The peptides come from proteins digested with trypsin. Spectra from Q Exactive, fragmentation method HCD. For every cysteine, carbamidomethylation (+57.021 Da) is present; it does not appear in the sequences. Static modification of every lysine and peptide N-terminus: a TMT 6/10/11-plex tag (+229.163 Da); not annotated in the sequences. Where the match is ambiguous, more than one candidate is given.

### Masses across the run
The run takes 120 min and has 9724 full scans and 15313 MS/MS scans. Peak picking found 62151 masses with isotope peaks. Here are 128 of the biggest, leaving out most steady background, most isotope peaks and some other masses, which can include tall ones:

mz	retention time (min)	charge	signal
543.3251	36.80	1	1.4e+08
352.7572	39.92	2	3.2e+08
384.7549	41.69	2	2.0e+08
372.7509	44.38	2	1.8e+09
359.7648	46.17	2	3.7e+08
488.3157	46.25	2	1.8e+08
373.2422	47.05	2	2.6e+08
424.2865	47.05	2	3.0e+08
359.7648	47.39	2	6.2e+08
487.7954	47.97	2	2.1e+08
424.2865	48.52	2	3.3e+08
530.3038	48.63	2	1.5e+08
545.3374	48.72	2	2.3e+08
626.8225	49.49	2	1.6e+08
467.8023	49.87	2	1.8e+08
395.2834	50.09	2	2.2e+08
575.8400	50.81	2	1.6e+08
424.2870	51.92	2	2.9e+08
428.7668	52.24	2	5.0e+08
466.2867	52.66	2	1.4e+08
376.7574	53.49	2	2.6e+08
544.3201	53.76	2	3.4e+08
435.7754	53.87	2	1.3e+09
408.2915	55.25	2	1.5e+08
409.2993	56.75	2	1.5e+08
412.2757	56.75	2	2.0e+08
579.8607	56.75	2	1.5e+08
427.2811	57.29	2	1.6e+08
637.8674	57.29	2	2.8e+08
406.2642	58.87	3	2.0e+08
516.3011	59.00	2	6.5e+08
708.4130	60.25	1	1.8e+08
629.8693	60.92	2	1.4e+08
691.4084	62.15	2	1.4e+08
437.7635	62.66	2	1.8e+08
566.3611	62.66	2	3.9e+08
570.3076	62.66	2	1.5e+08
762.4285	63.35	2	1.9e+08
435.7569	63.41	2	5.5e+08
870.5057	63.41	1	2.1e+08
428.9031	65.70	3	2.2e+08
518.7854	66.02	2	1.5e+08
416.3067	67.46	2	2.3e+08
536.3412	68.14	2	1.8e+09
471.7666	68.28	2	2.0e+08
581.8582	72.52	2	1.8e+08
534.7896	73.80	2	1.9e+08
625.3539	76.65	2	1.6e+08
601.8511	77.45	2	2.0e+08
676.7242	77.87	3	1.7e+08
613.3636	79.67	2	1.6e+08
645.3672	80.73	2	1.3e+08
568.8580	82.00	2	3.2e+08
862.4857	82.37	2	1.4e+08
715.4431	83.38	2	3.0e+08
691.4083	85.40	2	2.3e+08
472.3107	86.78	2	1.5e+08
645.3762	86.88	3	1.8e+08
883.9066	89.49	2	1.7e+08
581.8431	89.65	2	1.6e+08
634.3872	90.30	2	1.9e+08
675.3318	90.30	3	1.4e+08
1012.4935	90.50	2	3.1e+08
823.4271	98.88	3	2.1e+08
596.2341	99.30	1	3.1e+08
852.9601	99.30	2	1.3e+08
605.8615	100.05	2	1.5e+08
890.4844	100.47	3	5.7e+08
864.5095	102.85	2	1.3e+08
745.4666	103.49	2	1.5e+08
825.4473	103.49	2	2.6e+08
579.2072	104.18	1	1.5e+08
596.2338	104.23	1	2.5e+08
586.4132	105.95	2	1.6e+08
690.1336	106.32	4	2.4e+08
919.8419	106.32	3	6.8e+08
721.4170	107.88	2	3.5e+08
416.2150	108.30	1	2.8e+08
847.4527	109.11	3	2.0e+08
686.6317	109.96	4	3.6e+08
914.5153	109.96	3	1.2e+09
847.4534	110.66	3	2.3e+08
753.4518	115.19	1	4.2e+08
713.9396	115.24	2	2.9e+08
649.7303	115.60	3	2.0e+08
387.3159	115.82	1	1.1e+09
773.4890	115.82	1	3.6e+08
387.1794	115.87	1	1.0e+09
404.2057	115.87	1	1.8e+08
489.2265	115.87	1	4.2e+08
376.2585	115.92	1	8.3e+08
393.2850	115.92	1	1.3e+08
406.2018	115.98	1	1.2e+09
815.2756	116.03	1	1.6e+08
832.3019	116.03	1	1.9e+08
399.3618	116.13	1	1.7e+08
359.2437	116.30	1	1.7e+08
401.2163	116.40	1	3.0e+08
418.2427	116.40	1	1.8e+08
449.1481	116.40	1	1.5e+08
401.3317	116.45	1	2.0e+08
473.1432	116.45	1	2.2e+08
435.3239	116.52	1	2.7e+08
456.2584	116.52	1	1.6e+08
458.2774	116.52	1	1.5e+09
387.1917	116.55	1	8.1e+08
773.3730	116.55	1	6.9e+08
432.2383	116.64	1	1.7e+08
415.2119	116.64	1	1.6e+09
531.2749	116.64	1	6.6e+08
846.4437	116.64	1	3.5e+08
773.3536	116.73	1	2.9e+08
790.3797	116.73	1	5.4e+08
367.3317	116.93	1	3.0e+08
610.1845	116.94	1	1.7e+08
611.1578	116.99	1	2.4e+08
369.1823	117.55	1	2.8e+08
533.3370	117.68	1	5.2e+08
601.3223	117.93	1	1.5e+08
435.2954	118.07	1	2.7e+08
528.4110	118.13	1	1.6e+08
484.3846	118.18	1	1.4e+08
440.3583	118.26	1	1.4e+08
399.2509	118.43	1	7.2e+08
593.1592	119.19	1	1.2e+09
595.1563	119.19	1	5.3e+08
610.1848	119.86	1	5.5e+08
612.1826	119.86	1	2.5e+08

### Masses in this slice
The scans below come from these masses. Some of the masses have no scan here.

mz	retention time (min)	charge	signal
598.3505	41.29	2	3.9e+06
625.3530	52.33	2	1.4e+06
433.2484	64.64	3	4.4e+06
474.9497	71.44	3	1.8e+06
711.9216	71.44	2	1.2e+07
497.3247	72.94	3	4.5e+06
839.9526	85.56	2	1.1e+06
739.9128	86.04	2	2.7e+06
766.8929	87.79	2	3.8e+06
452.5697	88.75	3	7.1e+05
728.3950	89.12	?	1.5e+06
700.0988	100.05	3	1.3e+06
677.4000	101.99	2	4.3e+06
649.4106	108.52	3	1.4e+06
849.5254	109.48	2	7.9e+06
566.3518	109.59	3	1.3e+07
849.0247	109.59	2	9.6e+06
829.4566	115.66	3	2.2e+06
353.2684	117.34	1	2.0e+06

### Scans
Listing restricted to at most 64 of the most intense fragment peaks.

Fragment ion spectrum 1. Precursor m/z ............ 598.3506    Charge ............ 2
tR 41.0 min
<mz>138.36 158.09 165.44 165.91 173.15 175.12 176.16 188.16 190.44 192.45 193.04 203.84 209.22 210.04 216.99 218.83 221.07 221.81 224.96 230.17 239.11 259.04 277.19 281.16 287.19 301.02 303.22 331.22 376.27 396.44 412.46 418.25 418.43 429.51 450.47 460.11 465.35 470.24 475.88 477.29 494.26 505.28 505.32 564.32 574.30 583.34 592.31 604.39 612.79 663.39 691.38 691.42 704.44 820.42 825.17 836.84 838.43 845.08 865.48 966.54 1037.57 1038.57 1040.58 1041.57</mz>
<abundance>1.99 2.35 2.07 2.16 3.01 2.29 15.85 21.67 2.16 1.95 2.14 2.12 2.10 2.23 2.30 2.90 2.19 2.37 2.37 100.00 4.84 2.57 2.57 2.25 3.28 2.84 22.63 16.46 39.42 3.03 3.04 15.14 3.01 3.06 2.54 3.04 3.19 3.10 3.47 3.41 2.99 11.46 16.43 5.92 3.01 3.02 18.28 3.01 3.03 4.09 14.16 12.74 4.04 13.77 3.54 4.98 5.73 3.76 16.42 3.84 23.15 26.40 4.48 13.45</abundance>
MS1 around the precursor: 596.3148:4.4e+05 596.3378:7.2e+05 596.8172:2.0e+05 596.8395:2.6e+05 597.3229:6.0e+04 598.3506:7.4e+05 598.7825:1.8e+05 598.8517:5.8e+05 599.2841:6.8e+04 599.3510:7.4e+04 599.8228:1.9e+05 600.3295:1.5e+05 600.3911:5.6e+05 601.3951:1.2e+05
Annotation: 376.27 (y1), 505.32 (y2), 604.39 (y3), 691.42 (y4), 865.48 (y6), 331.22 (b1), 418.25 (b2), 505.28 (b3), 592.31 (b4), 691.38 (b5), 820.42 (b6), 574.30 (b4-H2O), 303.22 (a1), 477.29 (a3), 564.32 (a4), 663.39 (a5), 230.17 (cleaved tag)
Candidate: TSSSVEK, favoured, 75%; other, outside chance, 25%

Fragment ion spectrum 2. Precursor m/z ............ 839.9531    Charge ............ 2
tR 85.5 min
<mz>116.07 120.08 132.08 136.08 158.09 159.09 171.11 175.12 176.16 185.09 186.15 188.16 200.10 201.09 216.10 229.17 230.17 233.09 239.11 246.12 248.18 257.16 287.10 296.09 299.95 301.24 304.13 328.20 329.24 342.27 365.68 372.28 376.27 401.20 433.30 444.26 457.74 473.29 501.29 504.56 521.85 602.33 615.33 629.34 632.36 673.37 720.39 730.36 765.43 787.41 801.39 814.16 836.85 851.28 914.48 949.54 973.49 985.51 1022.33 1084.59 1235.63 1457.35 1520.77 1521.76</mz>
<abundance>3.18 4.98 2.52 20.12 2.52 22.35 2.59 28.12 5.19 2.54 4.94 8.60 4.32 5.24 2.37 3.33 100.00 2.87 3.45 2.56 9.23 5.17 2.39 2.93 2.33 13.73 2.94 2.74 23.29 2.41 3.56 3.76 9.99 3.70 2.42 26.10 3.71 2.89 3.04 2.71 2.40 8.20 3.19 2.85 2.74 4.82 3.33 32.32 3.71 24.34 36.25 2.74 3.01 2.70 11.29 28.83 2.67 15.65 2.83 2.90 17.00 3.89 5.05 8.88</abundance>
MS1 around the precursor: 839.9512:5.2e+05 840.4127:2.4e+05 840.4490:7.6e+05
Annotation: 175.12 (y1), 765.43 (y7), 949.54 (y9), 1235.63 (y12), 329.24 (b1), 444.26 (b2), 501.29 (b3), 615.33 (b4), 730.36 (b5), 801.39 (b6), 914.48 (b7), 985.51 (b8), 1084.59 (b9), 158.09 (y1-NH3), 257.16 (y2-NH3), 328.20 (y3-NH3), 301.24 (a1), 473.29 (a3), 171.11 (int AV), 287.10 (int DGN), 136.08 (imm Y), 230.17 (cleaved tag)
Candidate: VDGNDALAVYSAVR, secure, 99%

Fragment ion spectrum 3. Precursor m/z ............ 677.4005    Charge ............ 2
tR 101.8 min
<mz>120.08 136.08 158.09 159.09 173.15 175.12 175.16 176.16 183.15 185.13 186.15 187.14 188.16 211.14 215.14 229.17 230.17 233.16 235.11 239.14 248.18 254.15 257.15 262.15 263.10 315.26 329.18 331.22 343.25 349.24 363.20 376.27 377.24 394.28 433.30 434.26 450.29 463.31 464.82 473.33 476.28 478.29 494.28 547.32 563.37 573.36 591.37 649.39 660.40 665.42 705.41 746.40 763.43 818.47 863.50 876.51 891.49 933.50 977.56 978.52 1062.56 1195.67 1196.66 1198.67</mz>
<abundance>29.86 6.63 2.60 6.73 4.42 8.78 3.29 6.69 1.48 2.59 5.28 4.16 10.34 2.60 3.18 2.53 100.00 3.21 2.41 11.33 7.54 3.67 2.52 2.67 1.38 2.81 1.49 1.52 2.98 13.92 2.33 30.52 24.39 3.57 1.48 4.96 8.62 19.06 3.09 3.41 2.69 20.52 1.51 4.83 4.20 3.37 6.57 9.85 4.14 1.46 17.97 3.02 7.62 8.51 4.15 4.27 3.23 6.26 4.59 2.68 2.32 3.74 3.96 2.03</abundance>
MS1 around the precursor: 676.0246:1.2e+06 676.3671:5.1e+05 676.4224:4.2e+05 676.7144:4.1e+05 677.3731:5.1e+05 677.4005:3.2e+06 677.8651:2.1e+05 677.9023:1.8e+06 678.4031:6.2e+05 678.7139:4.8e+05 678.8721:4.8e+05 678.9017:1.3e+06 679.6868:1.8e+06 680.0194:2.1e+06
Annotation: 376.27 (y1), 463.31 (y2), 649.39 (y3), 763.43 (y4), 876.51 (y5), 977.56 (y6), 377.24 (b1), 478.29 (b2), 591.37 (b3), 705.41 (b4), 891.49 (b5), 978.52 (b6), 746.40 (y4-NH3), 573.36 (b3-H2O), 349.24 (a1), 450.29 (a2), 563.37 (a3), 863.50 (a5), 187.14 (int TL-CO), 215.14 (int TL), 329.18 (int TLN), 120.08 (imm F), 159.09 (imm W), 230.17 (cleaved tag)
Candidate: FTLNWSK, secure, 99%

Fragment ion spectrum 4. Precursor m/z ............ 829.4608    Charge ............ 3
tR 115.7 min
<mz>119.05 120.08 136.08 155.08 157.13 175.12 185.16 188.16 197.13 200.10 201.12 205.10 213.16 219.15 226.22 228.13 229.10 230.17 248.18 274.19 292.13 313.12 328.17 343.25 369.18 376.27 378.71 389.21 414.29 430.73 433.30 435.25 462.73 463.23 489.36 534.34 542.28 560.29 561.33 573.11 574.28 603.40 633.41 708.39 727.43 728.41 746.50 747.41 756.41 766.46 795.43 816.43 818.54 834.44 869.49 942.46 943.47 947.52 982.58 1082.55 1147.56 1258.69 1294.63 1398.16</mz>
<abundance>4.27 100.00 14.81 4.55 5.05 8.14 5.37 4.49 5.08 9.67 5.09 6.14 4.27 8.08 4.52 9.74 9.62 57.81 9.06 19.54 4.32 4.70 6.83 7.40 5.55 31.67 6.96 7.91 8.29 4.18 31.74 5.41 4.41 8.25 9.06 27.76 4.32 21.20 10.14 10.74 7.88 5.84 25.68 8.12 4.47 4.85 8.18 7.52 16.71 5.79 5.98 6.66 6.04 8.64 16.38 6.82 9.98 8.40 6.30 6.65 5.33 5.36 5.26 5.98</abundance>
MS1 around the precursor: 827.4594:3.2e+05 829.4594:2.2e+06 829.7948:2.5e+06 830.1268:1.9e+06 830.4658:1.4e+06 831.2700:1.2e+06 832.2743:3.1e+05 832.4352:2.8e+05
Annotation: 175.12 (y1), 274.19 (y2), 389.21 (y3), 747.41 (b5), 834.44 (b6), 947.52 (b7), 816.43 (b6-H2O), 230.17 (cleaved tag)
Candidate: STLTDSLVAAAGIIAQEVAGDVR, probable, 90%

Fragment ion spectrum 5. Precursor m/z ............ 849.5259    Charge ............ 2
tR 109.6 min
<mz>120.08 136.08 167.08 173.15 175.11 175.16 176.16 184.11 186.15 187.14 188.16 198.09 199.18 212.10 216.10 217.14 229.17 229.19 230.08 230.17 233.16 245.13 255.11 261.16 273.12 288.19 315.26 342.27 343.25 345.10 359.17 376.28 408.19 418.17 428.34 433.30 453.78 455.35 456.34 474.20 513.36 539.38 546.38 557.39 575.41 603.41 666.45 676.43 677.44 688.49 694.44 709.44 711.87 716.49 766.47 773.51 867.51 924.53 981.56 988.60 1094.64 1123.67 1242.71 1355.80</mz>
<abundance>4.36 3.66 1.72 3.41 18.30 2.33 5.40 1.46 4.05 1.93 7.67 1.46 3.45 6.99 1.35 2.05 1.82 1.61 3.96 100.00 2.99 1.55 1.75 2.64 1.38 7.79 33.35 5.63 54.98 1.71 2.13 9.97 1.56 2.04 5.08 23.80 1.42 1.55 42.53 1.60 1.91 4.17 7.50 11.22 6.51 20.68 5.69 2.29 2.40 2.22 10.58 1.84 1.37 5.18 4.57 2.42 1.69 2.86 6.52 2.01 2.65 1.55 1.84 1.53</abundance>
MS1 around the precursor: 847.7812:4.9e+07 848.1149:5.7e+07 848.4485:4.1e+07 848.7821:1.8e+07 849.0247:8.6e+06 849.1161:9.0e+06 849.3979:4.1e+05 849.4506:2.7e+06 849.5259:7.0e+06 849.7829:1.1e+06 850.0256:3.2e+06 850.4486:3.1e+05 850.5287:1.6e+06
Annotation: 376.28 (y1), 433.30 (y2), 546.38 (y3), 709.44 (y4), 766.47 (y5), 867.51 (y6), 924.53 (y7), 981.56 (y8), 1094.64 (y9), 343.25 (b1), 456.34 (b2), 603.41 (b3), 716.49 (b4), 773.51 (b5), 988.60 (b8), 315.26 (a1), 428.34 (a2), 575.41 (a3), 688.49 (a4), 198.09 (int GGT-H2O), 216.10 (int GGT), 233.16 (int LF-CO), 261.16 (int LF), 273.12 (int GGTG), 120.08 (imm F), 136.08 (imm Y), 230.17 (cleaved tag)
Candidate: ILFIGGTGYIGK picked at isotope +1, secure, 99%

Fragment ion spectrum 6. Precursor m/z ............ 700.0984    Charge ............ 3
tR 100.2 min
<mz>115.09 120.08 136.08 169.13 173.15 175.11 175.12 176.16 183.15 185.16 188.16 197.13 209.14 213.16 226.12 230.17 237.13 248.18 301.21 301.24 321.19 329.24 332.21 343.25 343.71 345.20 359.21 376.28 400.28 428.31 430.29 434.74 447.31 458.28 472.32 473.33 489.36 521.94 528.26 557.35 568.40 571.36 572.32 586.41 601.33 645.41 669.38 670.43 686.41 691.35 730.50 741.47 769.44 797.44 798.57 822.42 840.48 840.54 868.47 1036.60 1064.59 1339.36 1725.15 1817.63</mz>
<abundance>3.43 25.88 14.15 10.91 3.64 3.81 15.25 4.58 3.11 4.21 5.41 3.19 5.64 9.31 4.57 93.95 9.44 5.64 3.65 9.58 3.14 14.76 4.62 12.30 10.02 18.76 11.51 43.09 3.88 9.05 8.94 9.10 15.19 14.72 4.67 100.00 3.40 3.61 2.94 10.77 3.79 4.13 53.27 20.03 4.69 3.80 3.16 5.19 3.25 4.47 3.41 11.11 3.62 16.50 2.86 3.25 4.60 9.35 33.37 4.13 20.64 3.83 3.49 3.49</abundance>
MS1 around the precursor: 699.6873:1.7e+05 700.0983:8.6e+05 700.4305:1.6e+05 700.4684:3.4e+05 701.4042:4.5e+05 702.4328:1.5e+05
Annotation: 376.28 (y1), 473.33 (y2), 586.41 (y3), 798.57 (y5), 345.20 (b1), 458.28 (b2), 572.32 (b3), 669.38 (b4), 797.44 (b5), 868.47 (b6), 1064.59 (b8), 601.33 (b9^2), 568.40 (y3-H2O), 430.29 (a2), 769.44 (a5), 840.48 (a6), 1036.60 (a8), 169.13 (int PV-CO), 185.16 (int VL-CO), 197.13 (int PV), 209.14 (int VH-CO), 213.16 (int VL), 226.12 (int PQ), 237.13 (int VH), 645.41 (int PVHVLV), 230.17 (cleaved tag)
Candidate: DINPQAPVHVLVIPK, secure, 99%

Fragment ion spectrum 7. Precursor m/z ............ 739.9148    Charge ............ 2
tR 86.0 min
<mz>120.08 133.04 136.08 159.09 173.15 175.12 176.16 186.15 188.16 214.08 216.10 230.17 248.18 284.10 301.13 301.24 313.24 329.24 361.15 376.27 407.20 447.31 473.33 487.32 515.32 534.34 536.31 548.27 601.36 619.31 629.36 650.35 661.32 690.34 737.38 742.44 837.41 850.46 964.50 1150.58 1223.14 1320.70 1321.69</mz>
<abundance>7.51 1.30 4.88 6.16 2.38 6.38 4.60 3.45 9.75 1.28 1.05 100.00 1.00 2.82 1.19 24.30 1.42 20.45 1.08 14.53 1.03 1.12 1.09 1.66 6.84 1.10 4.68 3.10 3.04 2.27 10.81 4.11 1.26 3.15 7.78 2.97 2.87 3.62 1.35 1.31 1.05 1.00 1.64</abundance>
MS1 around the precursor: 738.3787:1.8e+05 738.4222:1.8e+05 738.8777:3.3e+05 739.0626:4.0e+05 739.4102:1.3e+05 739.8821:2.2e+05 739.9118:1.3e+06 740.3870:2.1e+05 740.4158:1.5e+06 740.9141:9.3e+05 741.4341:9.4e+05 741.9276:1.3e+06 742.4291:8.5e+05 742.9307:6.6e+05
Annotation: 376.27 (y1), 536.31 (y2), 650.35 (y3), 737.38 (y4), 850.46 (y5), 964.50 (y6), 1150.58 (y7), 329.24 (b1), 515.32 (b2), 629.36 (b3), 742.44 (b4), 301.24 (a1), 487.32 (a2), 601.36 (a3), 133.04 (imm C(cam)), 159.09 (imm W), 230.17 (cleaved tag)
Candidate: VWNLSNCK, secure, 99%

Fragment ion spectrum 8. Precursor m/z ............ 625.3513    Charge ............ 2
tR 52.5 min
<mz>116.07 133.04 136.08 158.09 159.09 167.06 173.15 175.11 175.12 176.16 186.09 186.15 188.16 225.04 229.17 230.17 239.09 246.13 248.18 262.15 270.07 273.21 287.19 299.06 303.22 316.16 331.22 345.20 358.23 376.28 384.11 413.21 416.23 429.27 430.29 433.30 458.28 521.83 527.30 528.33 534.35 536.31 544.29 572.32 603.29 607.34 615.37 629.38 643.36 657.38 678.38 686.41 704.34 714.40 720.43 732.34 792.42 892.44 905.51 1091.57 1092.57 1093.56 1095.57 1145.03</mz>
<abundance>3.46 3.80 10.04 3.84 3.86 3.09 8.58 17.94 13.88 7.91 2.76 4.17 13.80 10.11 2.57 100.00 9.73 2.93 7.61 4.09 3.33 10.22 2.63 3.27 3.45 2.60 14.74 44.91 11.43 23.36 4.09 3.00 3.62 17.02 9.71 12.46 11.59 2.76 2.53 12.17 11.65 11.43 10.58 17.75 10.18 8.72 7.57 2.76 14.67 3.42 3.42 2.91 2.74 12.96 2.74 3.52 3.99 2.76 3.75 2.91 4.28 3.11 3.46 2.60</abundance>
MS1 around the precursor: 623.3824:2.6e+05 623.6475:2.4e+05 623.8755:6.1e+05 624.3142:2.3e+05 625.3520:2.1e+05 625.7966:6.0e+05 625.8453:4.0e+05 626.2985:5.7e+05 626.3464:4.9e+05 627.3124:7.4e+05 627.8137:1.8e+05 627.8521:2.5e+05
Annotation: 376.28 (y1), 536.31 (y2), 607.34 (y3), 678.38 (y4), 792.42 (y5), 905.51 (y6), 345.20 (b1), 458.28 (b2), 572.32 (b3), 643.36 (b4), 714.40 (b5), 430.29 (a2), 615.37 (a4), 686.41 (a5), 133.04 (imm C(cam)), 230.17 (cleaved tag)
Candidate: DLNAACK, secure, 99%

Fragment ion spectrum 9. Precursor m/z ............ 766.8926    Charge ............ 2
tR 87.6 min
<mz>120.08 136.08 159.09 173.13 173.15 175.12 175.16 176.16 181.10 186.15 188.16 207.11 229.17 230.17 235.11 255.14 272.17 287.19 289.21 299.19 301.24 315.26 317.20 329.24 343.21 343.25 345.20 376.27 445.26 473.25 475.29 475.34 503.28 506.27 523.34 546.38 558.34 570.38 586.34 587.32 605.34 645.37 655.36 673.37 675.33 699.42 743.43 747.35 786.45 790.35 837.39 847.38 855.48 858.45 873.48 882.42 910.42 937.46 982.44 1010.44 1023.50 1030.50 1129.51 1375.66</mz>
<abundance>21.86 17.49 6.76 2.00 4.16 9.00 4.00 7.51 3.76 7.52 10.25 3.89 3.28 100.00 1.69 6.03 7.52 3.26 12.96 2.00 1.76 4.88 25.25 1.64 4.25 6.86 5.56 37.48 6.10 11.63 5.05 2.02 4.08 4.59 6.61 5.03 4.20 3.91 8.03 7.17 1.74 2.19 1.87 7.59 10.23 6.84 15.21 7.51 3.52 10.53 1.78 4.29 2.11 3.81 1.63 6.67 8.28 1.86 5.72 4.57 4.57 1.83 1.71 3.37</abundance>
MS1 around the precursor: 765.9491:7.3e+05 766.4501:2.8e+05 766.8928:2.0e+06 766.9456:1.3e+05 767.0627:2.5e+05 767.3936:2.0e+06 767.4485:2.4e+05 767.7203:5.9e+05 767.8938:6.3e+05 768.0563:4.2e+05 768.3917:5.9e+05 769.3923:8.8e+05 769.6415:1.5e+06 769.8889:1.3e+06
Annotation: 376.27 (y1), 523.34 (y2), 743.43 (y4), 858.45 (y5), 1030.50 (y7), 317.20 (b1), 503.28 (b2), 675.33 (b4), 790.35 (b5), 847.38 (b6), 1010.44 (b7), 289.21 (a1), 475.29 (a2), 982.44 (a7), 120.08 (imm F), 136.08 (imm Y), 159.09 (imm W), 230.17 (cleaved tag)
Candidate: SWGDDGYFK, secure, 99%

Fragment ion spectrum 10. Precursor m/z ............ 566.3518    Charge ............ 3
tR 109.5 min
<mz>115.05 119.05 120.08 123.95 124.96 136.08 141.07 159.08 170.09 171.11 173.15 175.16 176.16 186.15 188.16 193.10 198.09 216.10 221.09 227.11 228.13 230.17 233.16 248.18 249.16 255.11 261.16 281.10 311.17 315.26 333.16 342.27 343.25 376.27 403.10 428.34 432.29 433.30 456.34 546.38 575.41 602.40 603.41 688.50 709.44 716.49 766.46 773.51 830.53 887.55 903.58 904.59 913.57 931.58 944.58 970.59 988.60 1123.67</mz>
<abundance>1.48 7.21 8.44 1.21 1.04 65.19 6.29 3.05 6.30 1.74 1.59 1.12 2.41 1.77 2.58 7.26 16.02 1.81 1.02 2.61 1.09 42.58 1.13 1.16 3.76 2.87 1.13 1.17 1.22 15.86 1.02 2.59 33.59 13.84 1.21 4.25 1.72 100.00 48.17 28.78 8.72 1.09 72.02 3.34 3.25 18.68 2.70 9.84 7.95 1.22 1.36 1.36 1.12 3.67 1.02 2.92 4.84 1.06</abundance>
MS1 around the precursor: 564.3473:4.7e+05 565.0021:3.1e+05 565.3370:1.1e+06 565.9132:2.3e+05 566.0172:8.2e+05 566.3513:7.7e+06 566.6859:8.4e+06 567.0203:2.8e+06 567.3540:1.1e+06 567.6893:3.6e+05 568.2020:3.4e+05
Annotation: 376.27 (y1), 433.30 (y2), 546.38 (y3), 709.44 (y4), 766.46 (y5), 343.25 (b1), 456.34 (b2), 603.41 (b3), 716.49 (b4), 773.51 (b5), 830.53 (b6), 931.58 (b7), 988.60 (b8), 913.57 (b7-H2O), 970.59 (b8-H2O), 315.26 (a1), 428.34 (a2), 575.41 (a3), 688.50 (a4), 903.58 (a7), 115.05 (int GG), 141.07 (int GT-H2O), 159.08 (int GT), 171.11 (int IG), 193.10 (int GY-CO), 198.09 (int GGT-H2O), 216.10 (int GGT), 221.09 (int GY), 228.13 (int IGG), 233.16 (int LF-CO), 261.16 (int LF), 120.08 (imm F), 136.08 (imm Y), 230.17 (cleaved tag), 904.59 (a7 M+1)
Candidate: ILFIGGTGYIGK, secure, 99%

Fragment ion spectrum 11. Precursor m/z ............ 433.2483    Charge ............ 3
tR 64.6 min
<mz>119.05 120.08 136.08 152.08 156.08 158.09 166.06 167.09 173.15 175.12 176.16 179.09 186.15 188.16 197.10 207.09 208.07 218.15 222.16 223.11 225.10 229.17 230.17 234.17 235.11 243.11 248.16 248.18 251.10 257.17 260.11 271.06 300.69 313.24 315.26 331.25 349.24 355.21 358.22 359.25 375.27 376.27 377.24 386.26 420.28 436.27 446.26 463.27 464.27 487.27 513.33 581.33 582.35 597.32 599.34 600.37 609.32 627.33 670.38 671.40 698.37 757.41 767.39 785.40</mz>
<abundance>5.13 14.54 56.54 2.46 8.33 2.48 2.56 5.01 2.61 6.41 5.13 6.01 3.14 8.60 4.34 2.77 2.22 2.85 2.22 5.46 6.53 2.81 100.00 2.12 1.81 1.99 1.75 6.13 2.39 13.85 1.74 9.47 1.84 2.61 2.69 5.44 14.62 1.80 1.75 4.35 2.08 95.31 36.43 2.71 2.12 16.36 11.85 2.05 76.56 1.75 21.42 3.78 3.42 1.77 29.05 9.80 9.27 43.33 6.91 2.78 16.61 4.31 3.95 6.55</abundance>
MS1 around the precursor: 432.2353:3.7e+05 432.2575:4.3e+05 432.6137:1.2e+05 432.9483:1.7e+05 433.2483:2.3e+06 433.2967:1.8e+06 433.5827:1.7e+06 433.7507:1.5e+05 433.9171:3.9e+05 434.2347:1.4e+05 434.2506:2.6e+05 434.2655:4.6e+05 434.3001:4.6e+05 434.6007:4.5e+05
Annotation: 376.27 (y1), 513.33 (y2), 257.17 (y2^2), 600.37 (y3), 300.69 (y3^2), 671.40 (y4), 377.24 (b1), 464.27 (b2), 627.33 (b3), 698.37 (b4), 785.40 (b5), 359.25 (y1-NH3), 582.35 (y3-H2O), 446.26 (b2-H2O), 609.32 (b3-H2O), 767.39 (b5-H2O), 349.24 (a1), 436.27 (a2), 599.34 (a3), 670.38 (a4), 757.41 (a5), 197.10 (int SH-CO), 207.09 (int SH-H2O), 223.11 (int SY-CO), 225.10 (int SH), 235.11 (int YA), 251.10 (int SY), 120.08 (imm F), 136.08 (imm Y), 230.17 (cleaved tag)
Candidate: FSYASHK, secure, 99%

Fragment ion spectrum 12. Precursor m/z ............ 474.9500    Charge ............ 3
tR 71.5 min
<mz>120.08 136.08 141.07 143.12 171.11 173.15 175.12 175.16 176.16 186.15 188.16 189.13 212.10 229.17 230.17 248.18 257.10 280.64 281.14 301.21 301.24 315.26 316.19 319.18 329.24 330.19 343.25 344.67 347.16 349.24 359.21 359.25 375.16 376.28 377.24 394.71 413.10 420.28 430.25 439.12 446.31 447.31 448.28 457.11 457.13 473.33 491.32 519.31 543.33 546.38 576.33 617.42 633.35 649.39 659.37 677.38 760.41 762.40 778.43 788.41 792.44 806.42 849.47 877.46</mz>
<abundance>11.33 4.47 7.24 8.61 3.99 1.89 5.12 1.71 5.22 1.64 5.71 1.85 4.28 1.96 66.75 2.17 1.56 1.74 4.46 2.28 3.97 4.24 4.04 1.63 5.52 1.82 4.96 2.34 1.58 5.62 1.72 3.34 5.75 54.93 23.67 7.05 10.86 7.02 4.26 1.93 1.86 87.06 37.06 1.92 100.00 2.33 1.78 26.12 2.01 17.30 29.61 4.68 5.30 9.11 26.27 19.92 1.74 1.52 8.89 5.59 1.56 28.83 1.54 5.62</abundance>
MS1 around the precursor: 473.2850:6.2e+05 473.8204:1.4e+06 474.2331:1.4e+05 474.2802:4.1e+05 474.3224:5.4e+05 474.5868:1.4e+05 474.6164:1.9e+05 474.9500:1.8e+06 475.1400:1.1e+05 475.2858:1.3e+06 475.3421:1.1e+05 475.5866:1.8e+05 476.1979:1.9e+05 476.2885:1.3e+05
Annotation: 376.28 (y1), 447.31 (y2), 546.38 (y3), 617.42 (y4), 377.24 (b1), 448.28 (b2), 519.31 (b3), 576.33 (b4), 677.38 (b5), 806.42 (b6), 877.46 (b7), 359.25 (y1-NH3), 659.37 (b5-H2O), 788.41 (b6-H2O), 349.24 (a1), 420.28 (a2), 491.32 (a3), 649.39 (a5), 778.43 (a6), 849.47 (a7), 143.12 (int AV-CO), 171.11 (int AV), 120.08 (imm F), 230.17 (cleaved tag)
Candidate: FAAGTEAVAK, secure, 99%

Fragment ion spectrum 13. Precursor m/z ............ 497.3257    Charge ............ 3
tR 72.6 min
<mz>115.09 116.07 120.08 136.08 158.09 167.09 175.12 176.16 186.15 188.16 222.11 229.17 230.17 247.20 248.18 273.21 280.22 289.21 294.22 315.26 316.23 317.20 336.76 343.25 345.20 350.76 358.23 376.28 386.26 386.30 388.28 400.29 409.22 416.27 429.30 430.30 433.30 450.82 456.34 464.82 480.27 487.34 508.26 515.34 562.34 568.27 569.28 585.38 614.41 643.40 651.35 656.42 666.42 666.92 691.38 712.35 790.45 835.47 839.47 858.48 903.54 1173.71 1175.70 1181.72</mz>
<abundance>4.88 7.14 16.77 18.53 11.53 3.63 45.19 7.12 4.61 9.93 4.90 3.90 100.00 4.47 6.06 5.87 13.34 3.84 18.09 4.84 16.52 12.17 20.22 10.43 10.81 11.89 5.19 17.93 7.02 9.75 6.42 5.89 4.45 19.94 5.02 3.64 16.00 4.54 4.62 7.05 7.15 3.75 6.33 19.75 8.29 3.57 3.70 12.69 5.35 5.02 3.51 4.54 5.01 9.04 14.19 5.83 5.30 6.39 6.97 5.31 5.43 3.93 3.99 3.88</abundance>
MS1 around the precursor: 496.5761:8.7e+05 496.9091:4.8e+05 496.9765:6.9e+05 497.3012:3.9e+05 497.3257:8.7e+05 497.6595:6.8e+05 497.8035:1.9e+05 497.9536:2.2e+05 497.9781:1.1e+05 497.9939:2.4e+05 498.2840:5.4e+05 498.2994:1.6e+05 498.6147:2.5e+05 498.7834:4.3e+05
Annotation: 376.28 (y1), 433.30 (y2), 562.34 (y3), 691.38 (y4), 790.45 (y5), 903.54 (y6), 294.22 (b1^2), 350.76 (b2^2), 400.29 (b3^2), 464.82 (b4^2), 416.27 (y2-NH3), 230.17 (cleaved tag)
Candidate: KLVEEGK, secure, 99%

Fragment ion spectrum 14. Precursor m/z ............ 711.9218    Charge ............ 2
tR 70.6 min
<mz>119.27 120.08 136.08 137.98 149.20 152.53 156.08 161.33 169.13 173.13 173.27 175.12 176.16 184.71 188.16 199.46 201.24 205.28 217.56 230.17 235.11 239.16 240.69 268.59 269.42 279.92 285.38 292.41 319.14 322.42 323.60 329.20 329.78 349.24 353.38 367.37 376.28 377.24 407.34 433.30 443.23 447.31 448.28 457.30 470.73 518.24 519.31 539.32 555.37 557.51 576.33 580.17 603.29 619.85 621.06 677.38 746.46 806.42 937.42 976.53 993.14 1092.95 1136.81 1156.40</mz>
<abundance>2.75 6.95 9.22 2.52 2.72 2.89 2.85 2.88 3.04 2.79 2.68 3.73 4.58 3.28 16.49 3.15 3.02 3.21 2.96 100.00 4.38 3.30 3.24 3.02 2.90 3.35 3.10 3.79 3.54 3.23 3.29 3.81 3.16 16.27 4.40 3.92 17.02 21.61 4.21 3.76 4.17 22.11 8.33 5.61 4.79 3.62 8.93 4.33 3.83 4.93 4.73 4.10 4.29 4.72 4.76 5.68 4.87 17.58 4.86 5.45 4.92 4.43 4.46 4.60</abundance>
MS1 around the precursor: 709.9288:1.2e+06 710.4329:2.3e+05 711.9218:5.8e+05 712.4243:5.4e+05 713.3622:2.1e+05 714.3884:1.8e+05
Same neutral mass as scan 12, at another charge. Shared peaks include that scan's b1, b2, b3, b4, b5, b6, y1 and y2.
Annotation: 376.28 (y1), 447.31 (y2), 746.46 (y5), 377.24 (b1), 448.28 (b2), 519.31 (b3), 576.33 (b4), 677.38 (b5), 806.42 (b6), 976.53 (b8), 349.24 (a1), 120.08 (imm F), 230.17 (cleaved tag)
Candidate: FAAGTEAVAK, secure, 99%

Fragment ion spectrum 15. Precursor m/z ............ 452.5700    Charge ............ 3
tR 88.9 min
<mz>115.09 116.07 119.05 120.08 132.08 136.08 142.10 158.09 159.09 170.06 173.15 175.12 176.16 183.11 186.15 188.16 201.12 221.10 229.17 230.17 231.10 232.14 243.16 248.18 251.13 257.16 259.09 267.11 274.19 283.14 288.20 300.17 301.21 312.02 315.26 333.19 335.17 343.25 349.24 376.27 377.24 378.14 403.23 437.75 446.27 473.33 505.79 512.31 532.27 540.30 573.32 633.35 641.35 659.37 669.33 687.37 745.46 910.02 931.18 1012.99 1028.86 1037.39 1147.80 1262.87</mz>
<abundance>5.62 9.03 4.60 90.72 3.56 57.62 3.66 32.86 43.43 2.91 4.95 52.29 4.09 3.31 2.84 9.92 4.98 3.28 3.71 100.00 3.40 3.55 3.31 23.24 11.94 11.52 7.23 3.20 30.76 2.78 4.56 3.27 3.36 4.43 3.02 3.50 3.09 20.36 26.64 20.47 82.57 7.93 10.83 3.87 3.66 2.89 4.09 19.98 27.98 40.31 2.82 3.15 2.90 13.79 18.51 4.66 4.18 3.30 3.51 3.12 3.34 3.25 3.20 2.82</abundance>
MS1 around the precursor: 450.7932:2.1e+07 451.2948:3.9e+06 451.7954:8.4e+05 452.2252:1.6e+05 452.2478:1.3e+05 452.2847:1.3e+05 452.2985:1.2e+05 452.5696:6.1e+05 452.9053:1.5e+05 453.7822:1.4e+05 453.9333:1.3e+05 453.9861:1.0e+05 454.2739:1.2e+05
Annotation: 175.12 (y1), 274.19 (y2), 403.23 (y3), 532.27 (y4), 669.33 (y5), 335.17 (y5^2), 377.24 (b1), 540.30 (b2), 687.37 (b3), 158.09 (y1-NH3), 257.16 (y2-NH3), 349.24 (a1), 512.31 (a2), 659.37 (a3), 231.10 (int EE-CO), 259.09 (int EE), 267.11 (int HE), 120.08 (imm F), 136.08 (imm Y), 230.17 (cleaved tag)
Candidate: FYFHEEVR, secure, 99%

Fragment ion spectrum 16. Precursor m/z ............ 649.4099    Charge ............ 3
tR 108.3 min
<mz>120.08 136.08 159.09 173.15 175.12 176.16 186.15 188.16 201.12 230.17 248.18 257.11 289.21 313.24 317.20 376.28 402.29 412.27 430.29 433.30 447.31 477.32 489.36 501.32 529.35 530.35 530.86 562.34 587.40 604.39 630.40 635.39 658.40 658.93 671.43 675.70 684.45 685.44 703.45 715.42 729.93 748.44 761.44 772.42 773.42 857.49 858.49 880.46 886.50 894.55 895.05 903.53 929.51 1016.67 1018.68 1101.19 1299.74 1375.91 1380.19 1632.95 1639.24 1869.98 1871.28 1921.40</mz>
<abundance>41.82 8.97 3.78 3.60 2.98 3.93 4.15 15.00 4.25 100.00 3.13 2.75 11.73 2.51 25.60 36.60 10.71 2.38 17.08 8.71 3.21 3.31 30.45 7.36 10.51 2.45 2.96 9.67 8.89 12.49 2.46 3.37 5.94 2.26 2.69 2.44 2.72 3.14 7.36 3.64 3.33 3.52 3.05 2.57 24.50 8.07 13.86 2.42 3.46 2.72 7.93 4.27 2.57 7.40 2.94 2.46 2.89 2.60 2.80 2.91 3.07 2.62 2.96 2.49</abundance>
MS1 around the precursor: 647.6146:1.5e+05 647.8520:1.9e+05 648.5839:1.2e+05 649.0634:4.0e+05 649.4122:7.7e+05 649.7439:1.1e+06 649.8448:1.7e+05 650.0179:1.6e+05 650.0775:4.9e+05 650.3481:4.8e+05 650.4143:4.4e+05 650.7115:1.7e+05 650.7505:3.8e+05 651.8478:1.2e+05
Annotation: 376.28 (y1), 489.36 (y2), 604.39 (y3), 703.45 (y4), 530.86 (y5^2), 587.40 (y6^2), 317.20 (b1), 430.29 (b2), 529.35 (b3), 658.40 (b4), 773.42 (b5), 886.50 (b6), 685.44 (y4-H2O), 412.27 (b2-H2O), 289.21 (a1), 402.29 (a2), 630.40 (a4), 715.42 (int EDLK), 230.17 (cleaved tag)
Candidate: SIVEDLKVDLK, secure, 99%

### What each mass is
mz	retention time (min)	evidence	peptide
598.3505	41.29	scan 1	TSSSVEK (uncertain)
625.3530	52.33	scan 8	DLNAACK
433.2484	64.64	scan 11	FSYASHK
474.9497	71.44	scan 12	FAAGTEAVAK
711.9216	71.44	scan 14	FAAGTEAVAK
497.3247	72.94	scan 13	KLVEEGK
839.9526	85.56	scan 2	VDGNDALAVYSAVR
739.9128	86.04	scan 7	VWNLSNCK
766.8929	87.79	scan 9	SWGDDGYFK
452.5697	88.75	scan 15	FYFHEEVR
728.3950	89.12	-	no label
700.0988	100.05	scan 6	DINPQAPVHVLVIPK
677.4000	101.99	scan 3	FTLNWSK
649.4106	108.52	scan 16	SIVEDLKVDLK
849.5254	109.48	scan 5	ILFIGGTGYIGK picked at isotope +1
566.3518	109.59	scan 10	ILFIGGTGYIGK
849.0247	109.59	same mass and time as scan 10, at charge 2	ILFIGGTGYIGK
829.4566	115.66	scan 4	STLTDSLVAAAGIIAQEVAGDVR
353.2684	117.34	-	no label